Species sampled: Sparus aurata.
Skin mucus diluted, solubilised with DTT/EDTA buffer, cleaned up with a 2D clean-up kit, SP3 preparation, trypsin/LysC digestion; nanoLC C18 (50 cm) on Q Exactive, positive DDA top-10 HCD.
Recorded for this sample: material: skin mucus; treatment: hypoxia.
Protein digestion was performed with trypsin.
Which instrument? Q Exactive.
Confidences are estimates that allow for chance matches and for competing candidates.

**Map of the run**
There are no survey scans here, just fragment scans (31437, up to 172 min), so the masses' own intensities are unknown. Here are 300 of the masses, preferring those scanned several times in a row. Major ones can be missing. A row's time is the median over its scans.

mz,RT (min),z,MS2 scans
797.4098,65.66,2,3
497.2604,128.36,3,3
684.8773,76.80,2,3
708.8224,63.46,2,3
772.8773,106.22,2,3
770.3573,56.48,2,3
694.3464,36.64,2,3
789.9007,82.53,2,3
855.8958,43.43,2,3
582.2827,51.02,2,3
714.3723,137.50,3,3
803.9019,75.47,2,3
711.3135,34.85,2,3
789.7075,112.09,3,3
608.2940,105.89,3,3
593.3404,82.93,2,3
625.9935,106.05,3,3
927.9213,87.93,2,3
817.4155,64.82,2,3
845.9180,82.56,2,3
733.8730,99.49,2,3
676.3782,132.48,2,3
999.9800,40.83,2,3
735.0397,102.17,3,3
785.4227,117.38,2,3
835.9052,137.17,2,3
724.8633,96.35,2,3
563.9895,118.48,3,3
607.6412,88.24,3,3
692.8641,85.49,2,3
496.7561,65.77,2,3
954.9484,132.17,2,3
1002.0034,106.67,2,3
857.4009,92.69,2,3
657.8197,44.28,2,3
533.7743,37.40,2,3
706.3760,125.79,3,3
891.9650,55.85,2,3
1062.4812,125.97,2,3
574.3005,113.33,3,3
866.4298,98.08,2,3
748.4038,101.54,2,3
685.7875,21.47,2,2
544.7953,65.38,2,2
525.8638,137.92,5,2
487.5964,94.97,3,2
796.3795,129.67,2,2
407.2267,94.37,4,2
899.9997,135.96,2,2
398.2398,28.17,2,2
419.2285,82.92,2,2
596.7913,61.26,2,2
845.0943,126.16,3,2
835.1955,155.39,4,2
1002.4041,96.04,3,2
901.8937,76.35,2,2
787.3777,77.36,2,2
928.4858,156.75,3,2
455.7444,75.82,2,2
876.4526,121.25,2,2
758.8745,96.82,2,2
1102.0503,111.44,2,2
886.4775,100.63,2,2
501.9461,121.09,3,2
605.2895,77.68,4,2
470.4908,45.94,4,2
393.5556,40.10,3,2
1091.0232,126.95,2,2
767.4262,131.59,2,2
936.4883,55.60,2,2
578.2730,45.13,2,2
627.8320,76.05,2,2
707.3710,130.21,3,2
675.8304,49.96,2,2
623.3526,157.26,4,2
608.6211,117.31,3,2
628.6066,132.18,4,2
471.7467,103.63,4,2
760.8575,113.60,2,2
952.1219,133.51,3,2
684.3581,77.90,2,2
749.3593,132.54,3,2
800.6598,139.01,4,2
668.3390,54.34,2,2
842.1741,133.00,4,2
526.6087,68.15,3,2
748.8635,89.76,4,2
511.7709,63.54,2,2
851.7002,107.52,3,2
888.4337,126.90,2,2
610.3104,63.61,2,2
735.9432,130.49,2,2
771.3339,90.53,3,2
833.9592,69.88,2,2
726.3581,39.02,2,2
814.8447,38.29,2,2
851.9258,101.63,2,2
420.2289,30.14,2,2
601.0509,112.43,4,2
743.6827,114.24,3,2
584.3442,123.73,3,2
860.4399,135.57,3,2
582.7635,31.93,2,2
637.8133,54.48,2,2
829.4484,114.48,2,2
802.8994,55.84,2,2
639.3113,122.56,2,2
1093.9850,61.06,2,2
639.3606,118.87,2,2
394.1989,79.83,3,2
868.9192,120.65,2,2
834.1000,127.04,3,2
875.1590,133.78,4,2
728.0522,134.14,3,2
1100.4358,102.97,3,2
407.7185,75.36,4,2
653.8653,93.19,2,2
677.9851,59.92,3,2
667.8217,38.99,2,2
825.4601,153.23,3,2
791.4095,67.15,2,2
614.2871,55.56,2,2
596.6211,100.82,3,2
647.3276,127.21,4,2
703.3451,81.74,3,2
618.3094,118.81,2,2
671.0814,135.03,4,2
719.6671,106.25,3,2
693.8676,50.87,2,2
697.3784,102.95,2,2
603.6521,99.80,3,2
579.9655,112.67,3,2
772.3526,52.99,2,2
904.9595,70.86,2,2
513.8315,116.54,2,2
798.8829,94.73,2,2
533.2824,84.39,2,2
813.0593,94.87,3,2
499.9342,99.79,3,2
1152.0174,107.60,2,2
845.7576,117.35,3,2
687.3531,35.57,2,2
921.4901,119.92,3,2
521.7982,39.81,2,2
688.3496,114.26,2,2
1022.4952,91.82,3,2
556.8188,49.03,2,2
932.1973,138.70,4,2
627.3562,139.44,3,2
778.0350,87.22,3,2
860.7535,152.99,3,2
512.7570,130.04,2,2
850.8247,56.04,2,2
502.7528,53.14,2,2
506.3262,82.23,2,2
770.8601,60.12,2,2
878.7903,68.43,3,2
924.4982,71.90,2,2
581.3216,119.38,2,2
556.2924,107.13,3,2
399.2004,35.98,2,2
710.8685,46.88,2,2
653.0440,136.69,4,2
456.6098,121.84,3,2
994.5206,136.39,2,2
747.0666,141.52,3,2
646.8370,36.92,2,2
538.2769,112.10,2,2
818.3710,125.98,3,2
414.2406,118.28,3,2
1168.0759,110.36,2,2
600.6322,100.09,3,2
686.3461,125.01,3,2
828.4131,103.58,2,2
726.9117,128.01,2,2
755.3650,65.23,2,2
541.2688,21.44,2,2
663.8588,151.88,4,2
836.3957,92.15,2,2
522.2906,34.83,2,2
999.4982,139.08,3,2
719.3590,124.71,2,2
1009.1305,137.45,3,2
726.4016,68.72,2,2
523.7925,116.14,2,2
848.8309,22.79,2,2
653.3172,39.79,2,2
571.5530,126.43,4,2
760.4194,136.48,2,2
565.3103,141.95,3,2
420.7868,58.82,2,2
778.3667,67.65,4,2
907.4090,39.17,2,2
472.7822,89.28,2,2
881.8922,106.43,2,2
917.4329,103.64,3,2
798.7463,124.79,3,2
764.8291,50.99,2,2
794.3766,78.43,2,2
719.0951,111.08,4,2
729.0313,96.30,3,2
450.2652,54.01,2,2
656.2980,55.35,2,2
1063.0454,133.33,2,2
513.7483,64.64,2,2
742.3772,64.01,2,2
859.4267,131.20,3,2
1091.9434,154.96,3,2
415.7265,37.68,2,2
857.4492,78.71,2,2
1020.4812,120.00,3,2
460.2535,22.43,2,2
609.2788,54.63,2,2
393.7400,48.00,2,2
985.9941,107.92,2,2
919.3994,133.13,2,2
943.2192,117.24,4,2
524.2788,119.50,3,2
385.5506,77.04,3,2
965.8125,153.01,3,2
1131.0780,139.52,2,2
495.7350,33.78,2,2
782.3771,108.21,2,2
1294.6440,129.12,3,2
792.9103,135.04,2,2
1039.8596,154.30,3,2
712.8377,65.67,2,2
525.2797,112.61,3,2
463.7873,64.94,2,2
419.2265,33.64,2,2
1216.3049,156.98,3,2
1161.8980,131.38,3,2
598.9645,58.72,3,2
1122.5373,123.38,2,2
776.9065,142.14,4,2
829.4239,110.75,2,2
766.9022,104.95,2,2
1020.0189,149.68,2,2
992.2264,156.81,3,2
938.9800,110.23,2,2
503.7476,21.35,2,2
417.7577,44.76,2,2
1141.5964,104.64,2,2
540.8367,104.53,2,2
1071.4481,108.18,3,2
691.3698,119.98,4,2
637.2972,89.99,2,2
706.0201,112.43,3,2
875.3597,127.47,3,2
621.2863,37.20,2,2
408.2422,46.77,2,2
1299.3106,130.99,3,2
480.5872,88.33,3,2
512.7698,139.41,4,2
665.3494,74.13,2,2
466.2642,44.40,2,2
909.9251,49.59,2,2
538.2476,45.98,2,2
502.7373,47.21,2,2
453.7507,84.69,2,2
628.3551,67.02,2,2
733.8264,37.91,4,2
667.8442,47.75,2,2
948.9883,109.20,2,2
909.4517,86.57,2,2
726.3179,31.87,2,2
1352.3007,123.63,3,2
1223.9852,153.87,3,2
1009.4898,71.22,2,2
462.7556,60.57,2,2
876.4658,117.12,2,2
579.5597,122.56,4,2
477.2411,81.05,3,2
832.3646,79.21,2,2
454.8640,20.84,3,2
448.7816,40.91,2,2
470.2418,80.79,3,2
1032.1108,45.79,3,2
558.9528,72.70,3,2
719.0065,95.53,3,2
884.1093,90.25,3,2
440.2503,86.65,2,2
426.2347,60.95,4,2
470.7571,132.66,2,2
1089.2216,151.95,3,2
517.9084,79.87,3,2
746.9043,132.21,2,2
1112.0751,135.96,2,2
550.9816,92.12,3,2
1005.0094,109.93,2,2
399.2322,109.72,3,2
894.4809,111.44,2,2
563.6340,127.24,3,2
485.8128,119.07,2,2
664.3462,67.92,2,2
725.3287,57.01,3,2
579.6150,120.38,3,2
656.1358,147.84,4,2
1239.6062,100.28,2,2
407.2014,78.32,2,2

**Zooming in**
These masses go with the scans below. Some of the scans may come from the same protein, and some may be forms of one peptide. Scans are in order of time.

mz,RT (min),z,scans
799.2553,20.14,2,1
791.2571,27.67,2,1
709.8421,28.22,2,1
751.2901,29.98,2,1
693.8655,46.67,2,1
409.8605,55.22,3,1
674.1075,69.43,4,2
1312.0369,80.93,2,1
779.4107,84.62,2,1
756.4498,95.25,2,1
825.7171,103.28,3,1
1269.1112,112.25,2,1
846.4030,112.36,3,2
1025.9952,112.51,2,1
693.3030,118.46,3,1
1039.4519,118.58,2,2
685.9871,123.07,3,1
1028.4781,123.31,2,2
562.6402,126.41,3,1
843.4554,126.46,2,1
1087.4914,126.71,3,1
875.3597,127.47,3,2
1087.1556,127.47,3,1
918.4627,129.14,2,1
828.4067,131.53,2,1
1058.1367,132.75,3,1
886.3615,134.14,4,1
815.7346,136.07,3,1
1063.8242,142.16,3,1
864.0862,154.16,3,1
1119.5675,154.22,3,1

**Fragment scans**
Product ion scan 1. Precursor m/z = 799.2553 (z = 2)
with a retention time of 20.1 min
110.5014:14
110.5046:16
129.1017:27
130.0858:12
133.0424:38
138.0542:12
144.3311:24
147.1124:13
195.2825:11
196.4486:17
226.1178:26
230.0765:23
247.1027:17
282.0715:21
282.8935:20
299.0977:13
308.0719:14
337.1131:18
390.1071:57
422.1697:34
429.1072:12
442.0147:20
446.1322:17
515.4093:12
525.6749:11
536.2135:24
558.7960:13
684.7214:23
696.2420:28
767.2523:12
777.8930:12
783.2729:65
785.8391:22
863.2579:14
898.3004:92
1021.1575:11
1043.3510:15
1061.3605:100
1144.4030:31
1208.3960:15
Putative peptide: DNC(cam)M(ox)YDSC(cam)NC(cam)DK
Posterior probability: 0.99
Also possible: none
Protein: VWFD domain-containing protein (A0A671UB16)
Explained peaks: y1-H2O 129.1017, y1-NH3 130.0858, immonium C(cam) 133.0424, y1 147.1124, b2 230.0765, int. C(cam)M(ox) 308.0719, b3 390.1071, y3 422.1697, y4 536.2135, y10^2+ 684.7214, y5 696.2420, prec-CH4SO^2+ 767.2523, y6 783.2729, y7 898.3004, y8-H2O 1043.3510, y8 1061.3605, y9-CH4SO 1144.4030, y9 1208.3960

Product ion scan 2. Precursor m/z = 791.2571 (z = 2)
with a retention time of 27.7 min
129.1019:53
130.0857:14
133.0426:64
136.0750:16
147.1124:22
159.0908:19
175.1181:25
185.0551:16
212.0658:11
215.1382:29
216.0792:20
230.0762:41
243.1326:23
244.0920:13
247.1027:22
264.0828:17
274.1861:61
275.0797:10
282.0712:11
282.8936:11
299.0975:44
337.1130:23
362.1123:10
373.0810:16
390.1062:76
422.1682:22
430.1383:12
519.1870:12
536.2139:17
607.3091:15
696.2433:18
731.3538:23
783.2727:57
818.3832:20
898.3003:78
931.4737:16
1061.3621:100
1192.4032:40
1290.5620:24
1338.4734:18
Compared with scan 1, this peptide measures about 16.00 Da lighter. Recurring here: that scan's b3, y1, y3, y4, y5, y6, y7 and y8. Shifted by that mass: that scan's y9 to 1192.4032.
Putative peptide: DNC(cam)MYDSC(cam)NC(cam)DK
Posterior probability: 0.99
Also possible: none
Protein: VWFD domain-containing protein (A0A671UB16)
Explained peaks: y1-H2O 129.1019, y1-NH3 130.0857, immonium C(cam) 133.0426, immonium Y 136.0750, y1 147.1124, b2-H2O 212.0658, b2 230.0762, int. NC(cam) 275.0797, a3 362.1123, b3-NH3 373.0810, b3 390.1062, y3 422.1682, y4-NH3 519.1870, y4 536.2139, y5 696.2433, y6 783.2727, y7 898.3003, y8 1061.3621, y9 1192.4032

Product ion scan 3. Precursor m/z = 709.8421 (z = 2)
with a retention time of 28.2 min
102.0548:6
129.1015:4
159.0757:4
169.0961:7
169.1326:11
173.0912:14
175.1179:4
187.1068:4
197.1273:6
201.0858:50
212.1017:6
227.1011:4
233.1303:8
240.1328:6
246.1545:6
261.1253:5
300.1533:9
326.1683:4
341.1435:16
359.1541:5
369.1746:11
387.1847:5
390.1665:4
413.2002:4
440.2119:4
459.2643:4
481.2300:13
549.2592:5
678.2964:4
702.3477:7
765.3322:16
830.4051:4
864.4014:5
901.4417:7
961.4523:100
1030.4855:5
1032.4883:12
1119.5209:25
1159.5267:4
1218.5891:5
Putative peptide: AEVSAPVSESSEAR
Posterior probability: 0.99
Also possible: none
Protein: ADP-ribosylation factor GTPase-activating protein 2 (ARFGAP2, A0A671XEL3)
Explained peaks: immonium E 102.0548, int. SA 159.0757, int. AP 169.0961, int. PV-CO 169.1326, a2 173.0912, y1 175.1179, int. VS 187.1068, int. PV 197.1273, b2 201.0858, y2 246.1545, b3 300.1533, b4-H2O 369.1746, b4 387.1847, int. PVSE 413.2002, b5-H2O 440.2119, y9^2+ 481.2300, y5 549.2592, y6 678.2964, y7 765.3322, y8 864.4014, y9 961.4523, y10 1032.4883, y11 1119.5209, y12 1218.5891

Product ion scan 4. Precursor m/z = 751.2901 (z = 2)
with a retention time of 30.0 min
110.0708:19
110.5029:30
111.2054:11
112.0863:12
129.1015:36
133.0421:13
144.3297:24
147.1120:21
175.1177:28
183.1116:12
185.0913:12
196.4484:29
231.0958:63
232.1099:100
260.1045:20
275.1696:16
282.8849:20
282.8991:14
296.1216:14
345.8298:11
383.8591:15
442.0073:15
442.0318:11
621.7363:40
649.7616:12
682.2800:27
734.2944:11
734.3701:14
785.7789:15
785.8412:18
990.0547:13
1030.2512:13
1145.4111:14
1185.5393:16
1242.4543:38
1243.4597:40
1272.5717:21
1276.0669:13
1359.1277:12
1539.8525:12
Putative peptide: C(cam)VPSESC(cam)PC(cam)YDK
Posterior probability: 0.90
Also possible: none
Protein: VWFD domain-containing protein (A0A671UB16)
Explained peaks: y1-H2O 129.1015, a1 133.0421, y1 147.1120, a2 232.1099, b2 260.1045, y10^2+ 621.7363, y5 682.2800, y9 1145.4111, y10 1242.4543, y10 iso1 1243.4597

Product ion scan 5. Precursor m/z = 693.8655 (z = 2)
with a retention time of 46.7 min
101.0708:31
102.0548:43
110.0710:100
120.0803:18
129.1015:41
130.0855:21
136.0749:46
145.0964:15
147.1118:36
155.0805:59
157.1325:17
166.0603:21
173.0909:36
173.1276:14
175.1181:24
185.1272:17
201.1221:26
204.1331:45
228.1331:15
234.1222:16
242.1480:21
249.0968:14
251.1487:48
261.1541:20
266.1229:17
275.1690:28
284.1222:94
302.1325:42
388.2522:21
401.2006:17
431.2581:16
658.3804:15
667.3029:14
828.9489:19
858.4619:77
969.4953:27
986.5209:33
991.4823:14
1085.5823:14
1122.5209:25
Putative peptide: ATEVQGANEVLAGK
Posterior probability: 0.99
Also possible: none
Protein: Thyroid hormone receptor interactor 11 (TRIP11, A0A671X5V3)
Explained peaks: immonium Q 101.0708, immonium E 102.0548, y1-H2O 129.1015, y1-NH3 130.0855, a2 145.0964, y1 147.1118, b2-H2O 155.0805, int. LA-CO 157.1325, b2 173.0909, int. LA 185.1272, y2 204.1331, int. VQ 228.1331, int. LAG 242.1480, y3 275.1690, b3-H2O 284.1222, b3 302.1325, y4 388.2522, b4 401.2006, y9 858.4619, y10-NH3 969.4953, y10 986.5209, y11 1085.5823

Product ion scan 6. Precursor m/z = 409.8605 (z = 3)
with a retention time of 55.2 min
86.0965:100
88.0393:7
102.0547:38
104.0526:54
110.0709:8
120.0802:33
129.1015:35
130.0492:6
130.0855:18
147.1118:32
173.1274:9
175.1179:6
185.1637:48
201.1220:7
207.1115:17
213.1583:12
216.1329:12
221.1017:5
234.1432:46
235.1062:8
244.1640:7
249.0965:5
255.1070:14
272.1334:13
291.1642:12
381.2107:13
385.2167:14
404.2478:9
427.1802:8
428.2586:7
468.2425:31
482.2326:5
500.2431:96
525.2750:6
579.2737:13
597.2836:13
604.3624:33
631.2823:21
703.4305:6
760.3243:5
Putative peptide: DRLDMESFSK
Posterior probability: 0.99
Also possible: none
Protein: VWFD domain-containing protein (A0A671UB16)
Explained peaks: immonium L/I 86.0965, a1 88.0393, immonium E 102.0547, immonium M 104.0526, immonium F 120.0802, y1-H2O 129.1015, y1-NH3 130.0855, y1 147.1118, int. SF-CO 207.1115, y2-H2O 216.1329, y2 234.1432, int. SF 235.1062, b2-NH3 255.1070, b2 272.1334, y3 381.2107, b3 385.2167, y4 468.2425, b4-H2O 482.2326, b4 500.2431, y5-H2O 579.2737, y5 597.2836, b5 631.2823, b6 760.3243

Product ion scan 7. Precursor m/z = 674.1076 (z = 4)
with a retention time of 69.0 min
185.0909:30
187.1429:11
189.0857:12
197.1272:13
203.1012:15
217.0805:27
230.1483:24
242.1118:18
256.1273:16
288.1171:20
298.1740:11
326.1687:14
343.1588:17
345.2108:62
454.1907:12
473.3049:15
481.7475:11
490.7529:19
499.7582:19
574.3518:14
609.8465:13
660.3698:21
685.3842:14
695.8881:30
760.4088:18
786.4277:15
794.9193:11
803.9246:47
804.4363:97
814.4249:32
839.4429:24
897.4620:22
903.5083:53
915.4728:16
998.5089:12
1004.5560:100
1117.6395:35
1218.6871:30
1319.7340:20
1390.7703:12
Putative peptide: GTTTKPVETTASEATTLTVETTKPTK
Posterior probability: 0.99
Also possible: none
Protein: VWFD domain-containing protein (A0A671UB16)
Explained peaks: int. TT-H2O 185.0909, int. SE-CO 189.0857, int. PV 197.1272, int. TT 203.1012, int. SE 217.0805, y2-H2O 230.1483, b3-H2O 242.1118, int. ASE 288.1171, int. PVE 326.1687, b4-H2O 343.1588, y3 345.2108, y4 473.3049, b10-H2O^2+ 499.7582, y5 574.3518, y11^2+ 609.8465, y12^2+ 660.3698, b7 685.3842, y13^2+ 695.8881, y14^2+ 760.4088, y7-H2O 786.4277, y15-H2O^2+ 794.9193, y15^2+ 803.9246, y7 804.4363, b8 814.4249, y16^2+ 839.4429, b9-H2O 897.4620, y8 903.5083, b9 915.4728, b10-H2O 998.5089, y9 1004.5560, y10 1117.6395, y11 1218.6871, y12 1319.7340, y13 1390.7703

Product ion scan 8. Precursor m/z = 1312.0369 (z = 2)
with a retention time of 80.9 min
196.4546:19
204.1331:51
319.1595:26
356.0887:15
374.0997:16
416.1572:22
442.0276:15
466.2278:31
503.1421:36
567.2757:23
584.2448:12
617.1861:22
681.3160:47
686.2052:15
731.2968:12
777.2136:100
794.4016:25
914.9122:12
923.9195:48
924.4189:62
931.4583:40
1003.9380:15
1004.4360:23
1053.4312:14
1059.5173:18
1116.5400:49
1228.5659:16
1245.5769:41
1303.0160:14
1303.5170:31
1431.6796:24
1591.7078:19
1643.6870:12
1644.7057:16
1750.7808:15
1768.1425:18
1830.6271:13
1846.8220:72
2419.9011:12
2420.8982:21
Putative peptide: C(pyrocam)TEENC(cam)PGTC(cam)SVEGGAHINTFDGK
Posterior probability: 0.70
Also possible: none
Protein: VWFD domain-containing protein (A0A671UB16), if the peptide is right
Explained peaks: y2 204.1331, y3 319.1595, b3-H2O 356.0887, b3 374.0997, int. C(cam)PGT 416.1572, y4 466.2278, b4 503.1421, y5 567.2757, b5 617.1861, y6 681.3160, b6 777.2136, y7 794.4016, y18-H2O^2+ 914.9122, y18^2+ 923.9195, y18^2+ iso1 924.4189, y8 931.4583, y19^2+ 1003.9380, y19^2+ iso1 1004.4360, y10 1059.5173, y11 1116.5400, y12 1245.5769, prec-H2O^2+ 1303.0160, prec-NH3^2+ 1303.5170, y14 1431.6796, y15 1591.7078, y18 1846.8220, b22 2419.9011, b22 iso1 2420.8982

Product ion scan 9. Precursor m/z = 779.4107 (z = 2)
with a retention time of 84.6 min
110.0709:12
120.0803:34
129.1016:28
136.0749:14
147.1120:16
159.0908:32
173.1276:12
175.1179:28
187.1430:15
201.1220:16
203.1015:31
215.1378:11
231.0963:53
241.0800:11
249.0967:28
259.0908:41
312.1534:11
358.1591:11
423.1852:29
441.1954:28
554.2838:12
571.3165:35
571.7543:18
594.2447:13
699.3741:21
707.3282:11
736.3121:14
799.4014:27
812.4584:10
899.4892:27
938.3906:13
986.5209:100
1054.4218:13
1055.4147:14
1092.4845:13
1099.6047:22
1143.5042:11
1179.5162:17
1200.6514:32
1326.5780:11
Putative peptide: EEVTISSIQPIGER
Posterior probability: 0.99
Also possible: none
Protein: ADP-ribosylation factor GTPase-activating protein 2 (ARFGAP2, A0A671XEL3)
Explained peaks: int. VT-CO 173.1276, y1 175.1179, int. TI-CO 187.1430, int. VT 201.1220, int. TI 215.1378, a2 231.0963, b2-H2O 241.0800, b2 259.0908, b3 358.1591, b4-H2O 441.1954, b5-H2O 554.2838, y5 571.3165, y6 699.3741, y7 812.4584, y8 899.4892, y9 986.5209, y10 1099.6047, y11 1200.6514
Apparently also in the isolation window: TEFSGGEIAEEMEK, 2+, precursor 778.84. Ions: y1 147.1120, y6 736.3121, y10 1092.4845, y11 1179.5162, y12 1326.5780

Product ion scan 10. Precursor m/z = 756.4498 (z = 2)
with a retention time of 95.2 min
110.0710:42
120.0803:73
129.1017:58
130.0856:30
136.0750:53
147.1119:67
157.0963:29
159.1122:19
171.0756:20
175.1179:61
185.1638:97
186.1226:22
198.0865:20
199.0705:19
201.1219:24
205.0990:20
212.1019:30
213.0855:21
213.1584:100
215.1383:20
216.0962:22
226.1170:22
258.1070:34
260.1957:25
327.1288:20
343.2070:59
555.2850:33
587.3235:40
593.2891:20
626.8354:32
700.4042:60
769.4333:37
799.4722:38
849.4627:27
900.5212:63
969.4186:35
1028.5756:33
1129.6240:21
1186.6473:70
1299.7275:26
Putative peptide: VIIGTQTVLANGGLR
Posterior probability: 0.99
Also possible: none
Protein: Translation initiation factor eIF2B subunit beta (EIF2B2, A0A671UZA7)
Explained peaks: y1 175.1179, a2 185.1638, b2 213.1584, y6 587.3235, y7 700.4042, y8 799.4722, y9 900.5212, y10 1028.5756, y11 1129.6240, y12 1186.6473, y13 1299.7275

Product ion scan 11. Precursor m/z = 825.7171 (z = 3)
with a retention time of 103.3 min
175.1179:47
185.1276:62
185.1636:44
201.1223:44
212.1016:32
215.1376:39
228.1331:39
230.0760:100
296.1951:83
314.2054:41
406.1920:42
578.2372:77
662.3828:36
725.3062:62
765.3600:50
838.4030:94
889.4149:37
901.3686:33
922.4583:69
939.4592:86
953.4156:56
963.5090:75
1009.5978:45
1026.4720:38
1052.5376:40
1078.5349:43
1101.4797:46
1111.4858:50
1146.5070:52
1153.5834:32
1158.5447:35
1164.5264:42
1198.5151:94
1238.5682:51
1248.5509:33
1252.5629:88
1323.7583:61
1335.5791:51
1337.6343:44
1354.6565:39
Putative peptide: TRLENMSGSTSISSADLFGDGSDK
Posterior probability: 0.90
Also possible: none
Protein: ADP-ribosylation factor GTPase-activating protein 2 (ARFGAP2, A0A671XEL3)
Explained peaks: int. GDG 230.0760, y4 406.1920, y6 578.2372, y7 725.3062, b8 889.4149, y9 953.4156, b20-H2O^2+ 1026.4720, y11 1111.4858, b11-H2O 1146.5070, b11 1164.5264, y12 1198.5151

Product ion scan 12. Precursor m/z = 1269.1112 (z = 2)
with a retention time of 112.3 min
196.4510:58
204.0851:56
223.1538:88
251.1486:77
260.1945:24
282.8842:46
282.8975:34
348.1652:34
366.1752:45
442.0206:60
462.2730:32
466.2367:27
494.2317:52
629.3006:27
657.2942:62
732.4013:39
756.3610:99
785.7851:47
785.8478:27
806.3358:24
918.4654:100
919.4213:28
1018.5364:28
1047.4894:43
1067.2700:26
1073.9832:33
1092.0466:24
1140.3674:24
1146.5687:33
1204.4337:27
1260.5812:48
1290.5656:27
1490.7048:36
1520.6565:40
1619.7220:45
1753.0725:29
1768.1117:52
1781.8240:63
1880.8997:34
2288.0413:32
Putative peptide: HIDGAYVYQNETEVGEGVNAMIK
Posterior probability: 0.90
Also possible: none
Protein: aldose reductase (AKR1B1, A0A671YFB2)
Explained peaks: a2 223.1538, b2 251.1486, y2 260.1945, b3-H2O 348.1652, b3 366.1752, y4 462.2730, a5 466.2367, b5 494.2317, a6 629.3006, b6 657.2942, y7 732.4013, b7 756.3610, y9 918.4654, b8 919.4213, b9 1047.4894, b20^2+ 1073.9832, y11 1146.5687, prec-NH3^2+ 1260.5812, b11 1290.5656, y14 1490.7048, b13 1520.6565, b14 1619.7220, y16 1781.8240, y17 1880.8997

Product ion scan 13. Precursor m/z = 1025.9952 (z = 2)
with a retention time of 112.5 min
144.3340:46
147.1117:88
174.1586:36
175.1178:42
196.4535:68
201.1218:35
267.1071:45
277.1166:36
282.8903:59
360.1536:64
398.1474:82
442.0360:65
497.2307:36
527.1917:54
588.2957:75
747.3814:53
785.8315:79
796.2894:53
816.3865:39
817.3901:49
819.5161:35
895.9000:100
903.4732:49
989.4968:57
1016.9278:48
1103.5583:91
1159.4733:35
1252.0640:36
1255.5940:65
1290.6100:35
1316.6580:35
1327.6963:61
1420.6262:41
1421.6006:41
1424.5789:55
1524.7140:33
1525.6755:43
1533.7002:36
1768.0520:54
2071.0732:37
Putative peptide: EFTLDENVAEGVTAEEAVK
Posterior probability: 0.90
Also possible: none
Protein: SAM and SH3 domain containing 3 (SASH3, A0A671W359)
Explained peaks: y1 147.1117, b2 277.1166, b3-H2O 360.1536, y7 747.3814, y9 903.4732, y11 1103.5583, y13 1316.6580

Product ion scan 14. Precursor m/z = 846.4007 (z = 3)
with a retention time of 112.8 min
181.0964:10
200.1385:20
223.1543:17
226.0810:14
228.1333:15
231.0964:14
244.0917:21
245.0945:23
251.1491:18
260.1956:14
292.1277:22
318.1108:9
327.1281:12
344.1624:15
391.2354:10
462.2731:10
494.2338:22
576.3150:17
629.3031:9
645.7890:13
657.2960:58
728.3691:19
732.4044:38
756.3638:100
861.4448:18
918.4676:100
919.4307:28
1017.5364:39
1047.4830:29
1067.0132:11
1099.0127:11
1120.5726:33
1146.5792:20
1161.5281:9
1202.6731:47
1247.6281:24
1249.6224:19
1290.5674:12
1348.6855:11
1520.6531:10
Same neutral mass as scan 12, in a different charge state and at about the same time. The peaks in common include scan 12's b9, b11, b13, y2, y4, y7, y9 and y11.
Putative peptide: HIDGAYVYQNETEVGEGVNAMIK
Posterior probability: 0.99
Also possible: none
Protein: aldose reductase (AKR1B1, A0A671YFB2)
Explained peaks: a2 223.1543, int. NE-H2O 226.0810, int. ET 231.0964, int. NE 244.0917, b2 251.1491, y2 260.1956, int. YQ 292.1277, y3 391.2354, y4 462.2731, b5 494.2338, y5 576.3150, a6 629.3031, b11^2+ 645.7890, b6 657.2960, a7 728.3691, y7 732.4044, b7 756.3638, y8 861.4448, y9 918.4676, b8 919.4307, y10 1017.5364, b9 1047.4830, y11 1146.5792, b10 1161.5281, y12 1247.6281, b11 1290.5674, b13 1520.6531

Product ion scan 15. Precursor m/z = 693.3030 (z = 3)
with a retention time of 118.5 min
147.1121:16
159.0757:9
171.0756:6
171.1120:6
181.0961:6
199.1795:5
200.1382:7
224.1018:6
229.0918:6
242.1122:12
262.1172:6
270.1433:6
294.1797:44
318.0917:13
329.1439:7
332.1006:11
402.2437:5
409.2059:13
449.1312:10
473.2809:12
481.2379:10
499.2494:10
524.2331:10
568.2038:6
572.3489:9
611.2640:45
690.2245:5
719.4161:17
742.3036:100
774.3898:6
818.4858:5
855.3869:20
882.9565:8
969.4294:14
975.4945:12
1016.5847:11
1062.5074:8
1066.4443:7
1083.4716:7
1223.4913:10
Putative peptide: GTTSGLC(cam)GNFNNIMSDDFK
Posterior probability: 0.99
Also possible: none
Protein: VWFD domain-containing protein (A0A671UB16)
Explained peaks: y1 147.1121, b2 159.0757, int. GL 171.1120, int. NN 229.0918, b3-H2O 242.1122, int. NF 262.1172, y2 294.1797, int. SDD 318.0917, b4-H2O 329.1439, int. C(cam)GN 332.1006, y3 409.2059, int. MSDD 449.1312, b6-H2O 499.2494, y4 524.2331, y5 611.2640, y6 742.3036, y7 855.3869, y8 969.4294, y9-NH3 1066.4443, y9 1083.4716

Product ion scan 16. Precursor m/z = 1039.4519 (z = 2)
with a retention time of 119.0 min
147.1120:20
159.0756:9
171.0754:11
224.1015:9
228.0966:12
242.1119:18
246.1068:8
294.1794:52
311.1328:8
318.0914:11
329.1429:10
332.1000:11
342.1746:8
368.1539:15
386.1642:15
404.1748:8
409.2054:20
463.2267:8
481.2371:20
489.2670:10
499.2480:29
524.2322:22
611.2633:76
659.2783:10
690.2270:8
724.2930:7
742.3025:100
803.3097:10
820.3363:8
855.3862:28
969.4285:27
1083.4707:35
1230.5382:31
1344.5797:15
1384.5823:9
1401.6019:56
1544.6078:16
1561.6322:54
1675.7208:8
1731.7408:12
The same neutral mass as scan 15, in a different charge state and at about the same time. The peaks in common include scan 15's y2, y3, y4, y5, y6, y7, y8 and y9.
Putative peptide: GTTSGLC(cam)GNFNNIMSDDFK
Posterior probability: 0.99
Also possible: none
Protein: VWFD domain-containing protein (A0A671UB16)
Explained peaks: y1 147.1120, b2 159.0756, int. TSG-H2O 228.0966, b3-H2O 242.1119, int. TSG 246.1068, y2 294.1794, int. SDD 318.0914, b4-H2O 329.1429, int. C(cam)GN 332.1000, int. NNI 342.1746, b5-H2O 386.1642, b5 404.1748, y3 409.2054, b6-H2O 499.2480, y4 524.2322, y5 611.2633, b7-H2O 659.2783, y6-H2O 724.2930, y6 742.3025, y7 855.3862, y8 969.4285, y9 1083.4707, y10 1230.5382, y11 1344.5797, y12-NH3 1384.5823, y12 1401.6019, y13-NH3 1544.6078, y13 1561.6322, y15 1731.7408

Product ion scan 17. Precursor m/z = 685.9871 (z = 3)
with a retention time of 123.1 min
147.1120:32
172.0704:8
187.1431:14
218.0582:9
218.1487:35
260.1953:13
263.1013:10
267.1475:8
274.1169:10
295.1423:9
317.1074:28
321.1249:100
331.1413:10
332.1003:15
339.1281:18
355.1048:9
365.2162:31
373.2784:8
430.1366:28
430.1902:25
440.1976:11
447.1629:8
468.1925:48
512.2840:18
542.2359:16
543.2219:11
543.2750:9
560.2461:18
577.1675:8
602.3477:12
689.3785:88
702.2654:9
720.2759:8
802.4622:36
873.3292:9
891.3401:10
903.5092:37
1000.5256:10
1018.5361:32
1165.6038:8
Putative peptide: QTC(cam)GLC(cam)GNFDTISNDLIK
Posterior probability: 0.99
Also possible: none
Protein: VWFD domain-containing protein (A0A671UB16)
Explained peaks: y1 147.1120, int. GN 172.0704, y3^2+ 187.1431, int. C(cam)G 218.0582, y2 260.1953, int. FD 263.1013, int. SND 317.1074, int. C(cam)GL 331.1413, int. C(cam)GN 332.1003, y3 373.2784, b4-NH3 430.1366, int. ISND 430.1902, b4 447.1629, b5-H2O 542.2359, b5-NH3 543.2219, b5 560.2461, y5 602.3477, y6 689.3785, b6-H2O 702.2654, b6 720.2759, y7 802.4622, b8-H2O 873.3292, b8 891.3401, y8 903.5092, y9-H2O 1000.5256, y9 1018.5361, y10 1165.6038

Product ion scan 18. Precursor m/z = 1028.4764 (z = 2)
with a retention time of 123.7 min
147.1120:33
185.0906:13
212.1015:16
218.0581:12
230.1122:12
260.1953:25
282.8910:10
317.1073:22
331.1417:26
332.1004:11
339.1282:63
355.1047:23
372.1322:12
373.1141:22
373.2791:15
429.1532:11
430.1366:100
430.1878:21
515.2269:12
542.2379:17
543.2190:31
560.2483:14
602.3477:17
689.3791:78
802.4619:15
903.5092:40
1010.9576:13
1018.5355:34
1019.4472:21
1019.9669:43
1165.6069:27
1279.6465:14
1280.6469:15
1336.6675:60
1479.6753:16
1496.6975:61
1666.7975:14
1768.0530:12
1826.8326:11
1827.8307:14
Same neutral mass as scan 17, in a different charge state. Recurring here: that scan's y2, y3, y5, y6, y7, y8, y9 and y10.
Putative peptide: QTC(cam)GLC(cam)GNFDTISNDLIK
Posterior probability: 0.99
Also possible: none
Protein: VWFD domain-containing protein (A0A671UB16)
Explained peaks: y1 147.1120, b2-H2O 212.1015, int. C(cam)G 218.0581, b2 230.1122, y2 260.1953, int. SND 317.1073, int. C(cam)GL 331.1417, int. C(cam)GN 332.1004, b3-H2O 372.1322, b3-NH3 373.1141, y3 373.2791, b4-H2O 429.1532, b4-NH3 430.1366, int. ISND 430.1878, b5-H2O 542.2379, b5-NH3 543.2190, b5 560.2483, y5 602.3477, y6 689.3791, y7 802.4619, y8 903.5092, y9 1018.5355, prec-NH3^2+ 1019.9669, y10 1165.6069, y11 1279.6465, y11 iso1 1280.6469, y12 1336.6675, y13-NH3 1479.6753, y13 1496.6975, y15 1666.7975, y16 1826.8326, y16 iso1 1827.8307

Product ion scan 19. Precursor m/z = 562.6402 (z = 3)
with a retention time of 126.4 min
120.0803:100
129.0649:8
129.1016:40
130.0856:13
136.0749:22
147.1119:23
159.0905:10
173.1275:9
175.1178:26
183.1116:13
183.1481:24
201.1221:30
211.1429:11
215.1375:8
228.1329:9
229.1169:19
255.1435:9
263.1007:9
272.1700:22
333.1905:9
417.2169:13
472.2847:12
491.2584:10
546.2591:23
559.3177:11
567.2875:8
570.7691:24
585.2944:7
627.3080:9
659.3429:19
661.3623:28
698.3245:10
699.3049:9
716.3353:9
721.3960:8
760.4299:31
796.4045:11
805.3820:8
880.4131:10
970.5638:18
Putative peptide: LNTGAQMPIVGLGTWK
Posterior probability: 0.99
Also possible: none
Protein: aldose reductase (AKR1B1, A0A671YFB2)
Explained peaks: y1-H2O 129.1016, y1-NH3 130.0856, y1 147.1119, immonium W 159.0905, b2 228.1329, y2 333.1905, y4 491.2584, b6-H2O 567.2875, b6 585.2944, y6 661.3623, b7-H2O 698.3245, b7-NH3 699.3049, b7 716.3353, y7 760.4299, y9 970.5638

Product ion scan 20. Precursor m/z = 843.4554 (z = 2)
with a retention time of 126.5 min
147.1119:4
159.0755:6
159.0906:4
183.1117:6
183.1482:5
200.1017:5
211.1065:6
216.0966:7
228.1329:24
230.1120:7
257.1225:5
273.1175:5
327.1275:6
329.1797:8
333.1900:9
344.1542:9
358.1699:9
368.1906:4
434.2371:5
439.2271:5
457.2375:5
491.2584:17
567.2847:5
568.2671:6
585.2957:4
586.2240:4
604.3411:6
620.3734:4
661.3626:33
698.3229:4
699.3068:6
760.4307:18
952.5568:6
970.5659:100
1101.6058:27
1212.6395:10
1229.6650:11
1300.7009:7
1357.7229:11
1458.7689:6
Same neutral mass as scan 19, in a different charge state and at about the same time. Recurring here: scan 19's b2, b6, y1, y2, y4, y6, y7 and y9.
Putative peptide: LNTGAQMPIVGLGTWK
Posterior probability: 0.99
Also possible: none
Protein: aldose reductase (AKR1B1, A0A671YFB2)
Explained peaks: y1 147.1119, int. TG 159.0755, immonium W 159.0906, int. AQ 200.1017, b2-NH3 211.1065, int. NT 216.0966, b2 228.1329, int. TGA 230.1120, int. GAQ 257.1225, int. NTG 273.1175, b3 329.1797, y2 333.1900, int. NTGA 344.1542, int. TGAQ 358.1699, b4-H2O 368.1906, y3 434.2371, b5-H2O 439.2271, b5 457.2375, y4 491.2584, b6-H2O 567.2847, b6-NH3 568.2671, b6 585.2957, y5 604.3411, y6 661.3626, b7-H2O 698.3229, b7-NH3 699.3068, y7 760.4307, y9-H2O 952.5568, y9 970.5659, y10 1101.6058, y11-NH3 1212.6395, y11 1229.6650, y12 1300.7009, y13 1357.7229, y14 1458.7689

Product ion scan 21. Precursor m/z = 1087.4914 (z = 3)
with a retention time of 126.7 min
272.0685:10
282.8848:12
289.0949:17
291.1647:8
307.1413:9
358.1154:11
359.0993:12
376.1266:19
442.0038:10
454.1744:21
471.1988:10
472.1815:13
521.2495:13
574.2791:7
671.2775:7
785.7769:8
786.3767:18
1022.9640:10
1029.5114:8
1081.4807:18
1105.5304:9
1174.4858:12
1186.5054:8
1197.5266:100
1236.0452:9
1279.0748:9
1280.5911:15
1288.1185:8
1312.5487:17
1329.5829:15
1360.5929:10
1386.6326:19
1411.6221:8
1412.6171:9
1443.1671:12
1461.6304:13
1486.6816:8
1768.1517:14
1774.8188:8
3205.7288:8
Putative peptide: QC(cam)SIITSVTFQ(deam)SC(cam)HAQVDPGPYFDSC(cam)VR
Posterior probability: 0.40
Also possible: QC(cam)SIITSVTFQSC(cam)HAQ(deam)VDPGPYFDSC(cam)VR [0.35]; QC(cam)SIITSVTFQSC(cam)HAQVDPGPYFDSC(cam)VR picked at isotope +1 [0.10]
Protein: VWFD domain-containing protein (A0A671UB16)
Explained peaks, taking the likeliest candidate: b2-NH3 272.0685, b2 289.0949, b3-H2O 358.1154, b3-NH3 359.0993, b3 376.1266, b4-H2O 471.1988, b4-NH3 472.1815, y4 521.2495, prec-H2O^3+ 1081.4807, y20^2+ 1186.5054, y10 1197.5266, y21^2+ 1236.0452, y11 1312.5487, y24^2+ 1386.6326, y12 1411.6221, y12 iso1 1412.6171, y25^2+ 1443.1671, y26^2+ 1486.6816

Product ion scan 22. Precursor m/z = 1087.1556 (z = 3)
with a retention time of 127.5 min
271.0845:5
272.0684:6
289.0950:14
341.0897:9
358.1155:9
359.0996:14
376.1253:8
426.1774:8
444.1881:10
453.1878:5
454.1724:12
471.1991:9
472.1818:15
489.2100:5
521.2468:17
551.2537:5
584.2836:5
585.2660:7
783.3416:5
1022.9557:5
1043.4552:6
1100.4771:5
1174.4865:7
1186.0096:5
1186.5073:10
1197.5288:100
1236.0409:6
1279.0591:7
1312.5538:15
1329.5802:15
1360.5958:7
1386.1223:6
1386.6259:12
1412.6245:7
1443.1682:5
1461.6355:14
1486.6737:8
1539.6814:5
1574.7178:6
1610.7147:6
Putative peptide: QC(cam)SIITSVTFQSC(cam)HAQVDPGPYFDSC(cam)VR
Posterior probability: 0.99
Also possible: none
Protein: VWFD domain-containing protein (A0A671UB16)
Explained peaks: b2-H2O 271.0845, b2-NH3 272.0684, b2 289.0950, b3-H2O 358.1155, b3-NH3 359.0996, b3 376.1253, b4-H2O 471.1991, b4-NH3 472.1818, b4 489.2100, y4 521.2468, b5-H2O 584.2836, b5-NH3 585.2660, y6 783.3416, b18-H2O^2+ 1022.9557, y8 1043.4552, y9 1100.4771, y20^2+ 1186.0096, y20^2+ iso1 1186.5073, y10 1197.5288, y22^2+ 1279.0591, y11 1312.5538, y23^2+ 1329.5802, y24^2+ 1386.1223, y24^2+ iso1 1386.6259, y13 1539.6814, y14 1610.7147

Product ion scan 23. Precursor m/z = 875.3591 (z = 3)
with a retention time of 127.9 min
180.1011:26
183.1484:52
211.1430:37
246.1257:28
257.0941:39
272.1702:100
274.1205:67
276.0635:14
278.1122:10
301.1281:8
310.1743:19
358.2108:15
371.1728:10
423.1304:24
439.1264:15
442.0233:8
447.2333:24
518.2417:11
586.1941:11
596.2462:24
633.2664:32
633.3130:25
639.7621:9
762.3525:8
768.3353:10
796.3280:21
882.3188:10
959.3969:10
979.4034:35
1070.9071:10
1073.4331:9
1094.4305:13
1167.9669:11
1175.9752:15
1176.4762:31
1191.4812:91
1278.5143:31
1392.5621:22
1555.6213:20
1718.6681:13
Putative peptide: LC(cam)PIFC(cam)DYYNSPDGC(cam)EWHYK
Posterior probability: 0.99
Also possible: none
Protein: VWFD domain-containing protein (A0A671UB16)
Explained peaks: int. PI-CO 183.1484, int. PI 211.1430, a2 246.1257, b2 274.1205, int. C(cam)D 276.0635, int. YN 278.1122, int. HY 301.1281, y2 310.1743, int. PIF 358.2108, b3 371.1728, int. FC(cam)D 423.1304, int. C(cam)DY 439.1264, y3 447.2333, int. C(cam)PIF 518.2417, int. FC(cam)DY 586.1941, y9^2+ 596.2462, int. PIFC(cam)D 633.2664, y4 633.3130, y10^2+ 639.7621, y5 762.3525, int. PIFC(cam)DY 796.3280, y7 979.4034, y16^2+ 1070.9071, y8 1094.4305, y18^2+ 1175.9752, y18^2+ iso1 1176.4762, y9 1191.4812, y10 1278.5143, y11 1392.5621, y12 1555.6213, y13 1718.6681

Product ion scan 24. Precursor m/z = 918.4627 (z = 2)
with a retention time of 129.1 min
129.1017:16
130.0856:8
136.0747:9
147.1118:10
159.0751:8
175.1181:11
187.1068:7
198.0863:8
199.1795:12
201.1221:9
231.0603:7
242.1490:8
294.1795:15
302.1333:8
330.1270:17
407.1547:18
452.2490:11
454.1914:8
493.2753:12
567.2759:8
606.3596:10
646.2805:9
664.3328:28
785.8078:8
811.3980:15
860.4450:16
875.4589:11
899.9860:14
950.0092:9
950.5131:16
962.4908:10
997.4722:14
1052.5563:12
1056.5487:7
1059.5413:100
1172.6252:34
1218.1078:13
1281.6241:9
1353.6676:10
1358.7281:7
Putative peptide: ASGFDSVLPSGPDIAQFK
Posterior probability: 0.99
Also possible: none
Protein: ADP-ribosylation factor GTPase-activating protein 2 (ARFGAP2, A0A671XEL3)
Explained peaks: y1-H2O 129.1017, y1-NH3 130.0856, y1 147.1118, b2 159.0751, int. SV 187.1068, b3-H2O 198.0863, y2 294.1795, int. DSV 302.1333, int. SGFD 407.1547, int. PSGPD 454.1914, y4 493.2753, int. PSGPDI 567.2759, y5 606.3596, b7-H2O 646.2805, y8 875.4589, y9 962.4908, y10 1059.5413, y11 1172.6252, y13 1358.7281

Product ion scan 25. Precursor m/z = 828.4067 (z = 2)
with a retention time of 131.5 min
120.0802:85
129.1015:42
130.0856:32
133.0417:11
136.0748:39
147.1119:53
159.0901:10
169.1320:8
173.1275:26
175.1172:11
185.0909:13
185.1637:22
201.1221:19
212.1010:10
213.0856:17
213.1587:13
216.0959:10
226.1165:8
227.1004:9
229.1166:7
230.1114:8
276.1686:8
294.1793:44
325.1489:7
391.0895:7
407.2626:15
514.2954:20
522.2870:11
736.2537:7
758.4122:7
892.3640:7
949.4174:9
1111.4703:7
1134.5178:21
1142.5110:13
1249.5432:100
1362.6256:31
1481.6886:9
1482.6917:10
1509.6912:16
Putative peptide: (ac)-TTLRPFTC(cam)DDLFK
Posterior probability: 0.99
Also possible: none
Protein: N-alpha-acetyltransferase 20 (NAA20, A0A671W371)
Explained peaks: immonium F 120.0802, y1-H2O 129.1015, y1-NH3 130.0856, immonium C(cam) 133.0417, y1 147.1119, int. DL-CO 201.1221, b2-H2O 227.1004, int. DL 229.1166, y2-H2O 276.1686, y2 294.1793, int. C(cam)DD 391.0895, y3 407.2626, b4 514.2954, y4 522.2870, int. PFTC(cam)DD 736.2537, b6 758.4122, b9 1134.5178, y9 1142.5110, b10 1249.5432, b11 1362.6256, b12 1509.6912

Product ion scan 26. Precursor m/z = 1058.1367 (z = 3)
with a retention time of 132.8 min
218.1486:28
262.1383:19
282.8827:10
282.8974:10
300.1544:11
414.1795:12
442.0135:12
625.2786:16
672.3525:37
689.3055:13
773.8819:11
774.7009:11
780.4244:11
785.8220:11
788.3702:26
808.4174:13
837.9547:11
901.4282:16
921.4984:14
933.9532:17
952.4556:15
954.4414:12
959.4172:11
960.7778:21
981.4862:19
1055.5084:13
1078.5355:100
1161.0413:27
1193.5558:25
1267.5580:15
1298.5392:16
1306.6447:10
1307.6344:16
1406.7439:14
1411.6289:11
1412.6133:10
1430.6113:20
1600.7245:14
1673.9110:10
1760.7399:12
Putative peptide: KFTC(cam)TTNVC(cam)DAIC(cam)GIYGDGHYITFDDK picked at isotope +1
Posterior probability: 0.90
Also possible: none
Protein: VWFD domain-containing protein (A0A671UB16)
Explained peaks: y2 262.1383, int. DAI 300.1544, y5 625.2786, y7 901.4282, b8 952.4556, y11 1267.5580, b11 1298.5392, b12 1411.6289, y12-H2O 1412.6133, y12 1430.6113, y14 1600.7245, y15 1760.7399

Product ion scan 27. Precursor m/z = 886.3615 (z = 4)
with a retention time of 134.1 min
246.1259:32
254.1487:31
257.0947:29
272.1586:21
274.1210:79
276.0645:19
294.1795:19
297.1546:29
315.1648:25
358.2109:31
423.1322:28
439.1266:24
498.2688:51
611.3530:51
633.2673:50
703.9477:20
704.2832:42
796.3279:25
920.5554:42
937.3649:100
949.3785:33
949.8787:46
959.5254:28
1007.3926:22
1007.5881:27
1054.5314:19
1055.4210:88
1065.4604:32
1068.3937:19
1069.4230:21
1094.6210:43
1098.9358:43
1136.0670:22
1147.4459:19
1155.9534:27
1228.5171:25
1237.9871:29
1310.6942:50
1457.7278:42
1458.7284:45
Relative to scan 23, this peptide measures about 918.36 Da heavier. The peaks in common include scan 23's b2. Shifted by that mass, divided by the ion's charge: that scan's y2 to 1228.5171 (y10 here), y9^2+ to 1055.4210 (y17^2+ here), y10^2+ to 1098.9358 (y18^2+ here).
Putative peptide: LC(cam)PIFC(cam)DYYNSPDGC(cam)EWHYKPC(cam)GANC(cam)MK
Posterior probability: 0.90
Also possible: none
Protein: VWFD domain-containing protein (A0A671UB16)
Explained peaks: a2 246.1259, b2 274.1210, int. PIF 358.2109, int. FC(cam)D 423.1322, int. C(cam)DY 439.1266, int. PIFC(cam)D 633.2673, y17^3+ 703.9477, y17^3+ iso1 704.2832, int. PIFC(cam)DY 796.3279, y8 937.3649, y15^2+ 949.3785, y15^2+ iso1 949.8787, y17^2+ 1055.4210, y9 1065.4604, y18^2+ 1098.9358, y19-NH3^2+ 1147.4459, y19^2+ 1155.9534, y10 1228.5171

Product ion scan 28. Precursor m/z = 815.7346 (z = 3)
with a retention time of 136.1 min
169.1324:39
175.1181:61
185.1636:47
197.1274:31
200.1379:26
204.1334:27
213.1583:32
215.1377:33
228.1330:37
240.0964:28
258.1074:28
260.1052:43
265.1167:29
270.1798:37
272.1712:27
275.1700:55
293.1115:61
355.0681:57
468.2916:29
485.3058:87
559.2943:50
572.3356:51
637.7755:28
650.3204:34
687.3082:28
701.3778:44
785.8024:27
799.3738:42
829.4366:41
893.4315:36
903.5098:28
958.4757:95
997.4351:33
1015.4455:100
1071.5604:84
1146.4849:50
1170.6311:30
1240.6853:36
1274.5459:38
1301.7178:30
Putative peptide: SAVSHSVMSEMQVIEQESPIGAK picked at isotope +1
Posterior probability: 0.99
Also possible: none
Protein: ADP-ribosylation factor GTPase-activating protein 2 (ARFGAP2, A0A671XEL3)
Explained peaks: int. VI-CO 185.1636, y2-H2O 200.1379, int. VI 213.1583, int. QV 228.1330, int. EQ-H2O 240.0964, int. EQ 258.1074, int. MQ 260.1052, y3 275.1700, y5 485.3058, y6 572.3356, b12^2+ 637.7755, b7-H2O 650.3204, b13^2+ 687.3082, y7 701.3778, b8 799.3738, y8 829.4366, y9 958.4757, b10-H2O 997.4351, b10 1015.4455, y10 1071.5604, b11 1146.4849, y11 1170.6311, b12 1274.5459

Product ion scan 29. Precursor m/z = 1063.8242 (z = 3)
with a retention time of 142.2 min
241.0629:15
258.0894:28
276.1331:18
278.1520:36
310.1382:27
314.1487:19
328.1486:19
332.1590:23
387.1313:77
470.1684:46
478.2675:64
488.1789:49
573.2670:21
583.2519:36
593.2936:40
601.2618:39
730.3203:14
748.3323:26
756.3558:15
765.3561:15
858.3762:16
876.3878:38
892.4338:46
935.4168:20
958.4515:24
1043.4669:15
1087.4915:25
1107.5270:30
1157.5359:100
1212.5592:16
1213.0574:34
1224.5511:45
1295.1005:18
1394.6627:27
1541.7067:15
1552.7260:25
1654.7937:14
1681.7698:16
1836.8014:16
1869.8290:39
Putative peptide: not identified

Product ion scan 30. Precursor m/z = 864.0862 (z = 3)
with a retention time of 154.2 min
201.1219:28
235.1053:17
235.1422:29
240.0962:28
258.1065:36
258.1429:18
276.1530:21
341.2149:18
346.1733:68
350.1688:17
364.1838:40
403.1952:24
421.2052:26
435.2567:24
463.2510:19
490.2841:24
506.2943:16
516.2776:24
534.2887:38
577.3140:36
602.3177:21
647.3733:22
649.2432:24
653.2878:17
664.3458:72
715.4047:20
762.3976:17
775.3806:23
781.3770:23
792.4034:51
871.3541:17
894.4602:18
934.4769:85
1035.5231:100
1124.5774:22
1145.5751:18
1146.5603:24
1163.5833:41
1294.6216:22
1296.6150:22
Putative peptide: none found

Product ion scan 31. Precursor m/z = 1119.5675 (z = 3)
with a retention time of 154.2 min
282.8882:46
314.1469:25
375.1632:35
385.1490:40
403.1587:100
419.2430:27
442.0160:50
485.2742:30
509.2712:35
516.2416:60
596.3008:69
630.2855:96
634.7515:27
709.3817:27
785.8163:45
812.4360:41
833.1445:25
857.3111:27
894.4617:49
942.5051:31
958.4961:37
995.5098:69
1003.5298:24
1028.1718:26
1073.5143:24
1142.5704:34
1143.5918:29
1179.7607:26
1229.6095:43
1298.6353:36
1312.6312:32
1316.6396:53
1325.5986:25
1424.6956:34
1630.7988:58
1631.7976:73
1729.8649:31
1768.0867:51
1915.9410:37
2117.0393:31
Putative peptide: (ac)-SSWLGGIGSGLGQSLGQVGGSLSSFTGQISNFTK
Posterior probability: 0.90
Also possible: none
Protein: Thyroid hormone receptor interactor 11 (TRIP11, A0A671X5V3)
Explained peaks: a3 375.1632, b3-H2O 385.1490, b3 403.1587, y4 509.2712, b4 516.2416, y5 596.3008, b6 630.2855, y6 709.3817, y8 894.4617, y9 995.5098, y10 1142.5704, y11 1229.6095, y12-H2O 1298.6353, y12 1316.6396, b15-H2O 1424.6956, y16 1630.7988, y16 iso1 1631.7976, y17 1729.8649

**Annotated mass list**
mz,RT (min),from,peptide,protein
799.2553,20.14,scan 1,DNC(cam)M(ox)YDSC(cam)NC(cam)DK,VWFD domain-containing protein (A0A671UB16)
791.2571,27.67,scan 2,DNC(cam)MYDSC(cam)NC(cam)DK,VWFD domain-containing protein (A0A671UB16)
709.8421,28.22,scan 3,AEVSAPVSESSEAR,ARFGAP2
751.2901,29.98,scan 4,C(cam)VPSESC(cam)PC(cam)YDK,VWFD domain-containing protein (A0A671UB16)
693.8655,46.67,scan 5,ATEVQGANEVLAGK,TRIP11
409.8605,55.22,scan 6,DRLDMESFSK,VWFD domain-containing protein (A0A671UB16)
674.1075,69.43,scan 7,GTTTKPVETTASEATTLTVETTKPTK,VWFD domain-containing protein (A0A671UB16)
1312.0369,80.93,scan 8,C(pyrocam)TEENC(cam)PGTC(cam)SVEGGAHINTFDGK (uncertain),"VWFD domain-containing protein (A0A671UB16), if the peptide is right"
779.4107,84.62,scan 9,EEVTISSIQPIGER,ARFGAP2
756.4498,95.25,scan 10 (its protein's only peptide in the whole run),VIIGTQTVLANGGLR,EIF2B2 (rests on one peptide)
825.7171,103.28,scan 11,TRLENMSGSTSISSADLFGDGSDK,ARFGAP2
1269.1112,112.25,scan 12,HIDGAYVYQNETEVGEGVNAMIK,AKR1B1
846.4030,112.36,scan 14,HIDGAYVYQNETEVGEGVNAMIK,AKR1B1
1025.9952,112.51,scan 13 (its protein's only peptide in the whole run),EFTLDENVAEGVTAEEAVK,SASH3 (rests on one peptide)
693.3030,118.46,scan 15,GTTSGLC(cam)GNFNNIMSDDFK,VWFD domain-containing protein (A0A671UB16)
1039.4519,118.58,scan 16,GTTSGLC(cam)GNFNNIMSDDFK,VWFD domain-containing protein (A0A671UB16)
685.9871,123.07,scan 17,QTC(cam)GLC(cam)GNFDTISNDLIK,VWFD domain-containing protein (A0A671UB16)
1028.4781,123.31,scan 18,QTC(cam)GLC(cam)GNFDTISNDLIK,VWFD domain-containing protein (A0A671UB16)
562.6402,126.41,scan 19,LNTGAQMPIVGLGTWK,AKR1B1
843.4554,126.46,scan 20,LNTGAQMPIVGLGTWK,AKR1B1
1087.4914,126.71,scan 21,QC(cam)SIITSVTFQ(deam)SC(cam)HAQVDPGPYFDSC(cam)VR (modification uncertain),VWFD domain-containing protein (A0A671UB16)
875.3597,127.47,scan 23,LC(cam)PIFC(cam)DYYNSPDGC(cam)EWHYK,VWFD domain-containing protein (A0A671UB16)
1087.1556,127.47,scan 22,QC(cam)SIITSVTFQSC(cam)HAQVDPGPYFDSC(cam)VR,VWFD domain-containing protein (A0A671UB16)
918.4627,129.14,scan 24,ASGFDSVLPSGPDIAQFK,ARFGAP2
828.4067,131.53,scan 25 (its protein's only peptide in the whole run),(ac)-TTLRPFTC(cam)DDLFK,NAA20 (rests on one peptide)
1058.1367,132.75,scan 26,KFTC(cam)TTNVC(cam)DAIC(cam)GIYGDGHYITFDDK picked at isotope +1,VWFD domain-containing protein (A0A671UB16)
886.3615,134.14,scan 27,LC(cam)PIFC(cam)DYYNSPDGC(cam)EWHYKPC(cam)GANC(cam)MK,VWFD domain-containing protein (A0A671UB16)
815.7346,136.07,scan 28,SAVSHSVMSEMQVIEQESPIGAK picked at isotope +1,ARFGAP2
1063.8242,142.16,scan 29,no label,-
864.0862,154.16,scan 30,no label,-
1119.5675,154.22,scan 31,(ac)-SSWLGGIGSGLGQSLGQVGGSLSSFTGQISNFTK,TRIP11

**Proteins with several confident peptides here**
- Scans 1, 2, 4, 6, 7, 15, 16, 17, 18, 21, 22, 23, 26 and 27: 10 peptides of VWFD domain-containing protein (A0A671UB16). These scans cover residues 129-146, 180-189, 447-465, 537-548, 636-647, 773-799, 969-996, 1035-1062 and 1334-1359 of its 1468 residues. Scan 8 may belong here too.
- Scans 3, 9, 11, 24 and 28: 5 peptides of ADP-ribosylation factor GTPase-activating protein 2 (ARFGAP2, A0A671XEL3). These scans cover residues 336-358, 417-430, 437-450, 477-500 and 503-520 of its 548 residues.
- Scans 5 and 31: 2 peptides of Thyroid hormone receptor interactor 11 (TRIP11, A0A671X5V3). These scans cover residues 2-35 and 625-638 of its 1967 residues.
- Scans 12, 14, 19 and 20: 2 peptides of aldose reductase (AKR1B1, A0A671YFB2). These scans cover residues 23-38 and 58-80 of its 332 residues.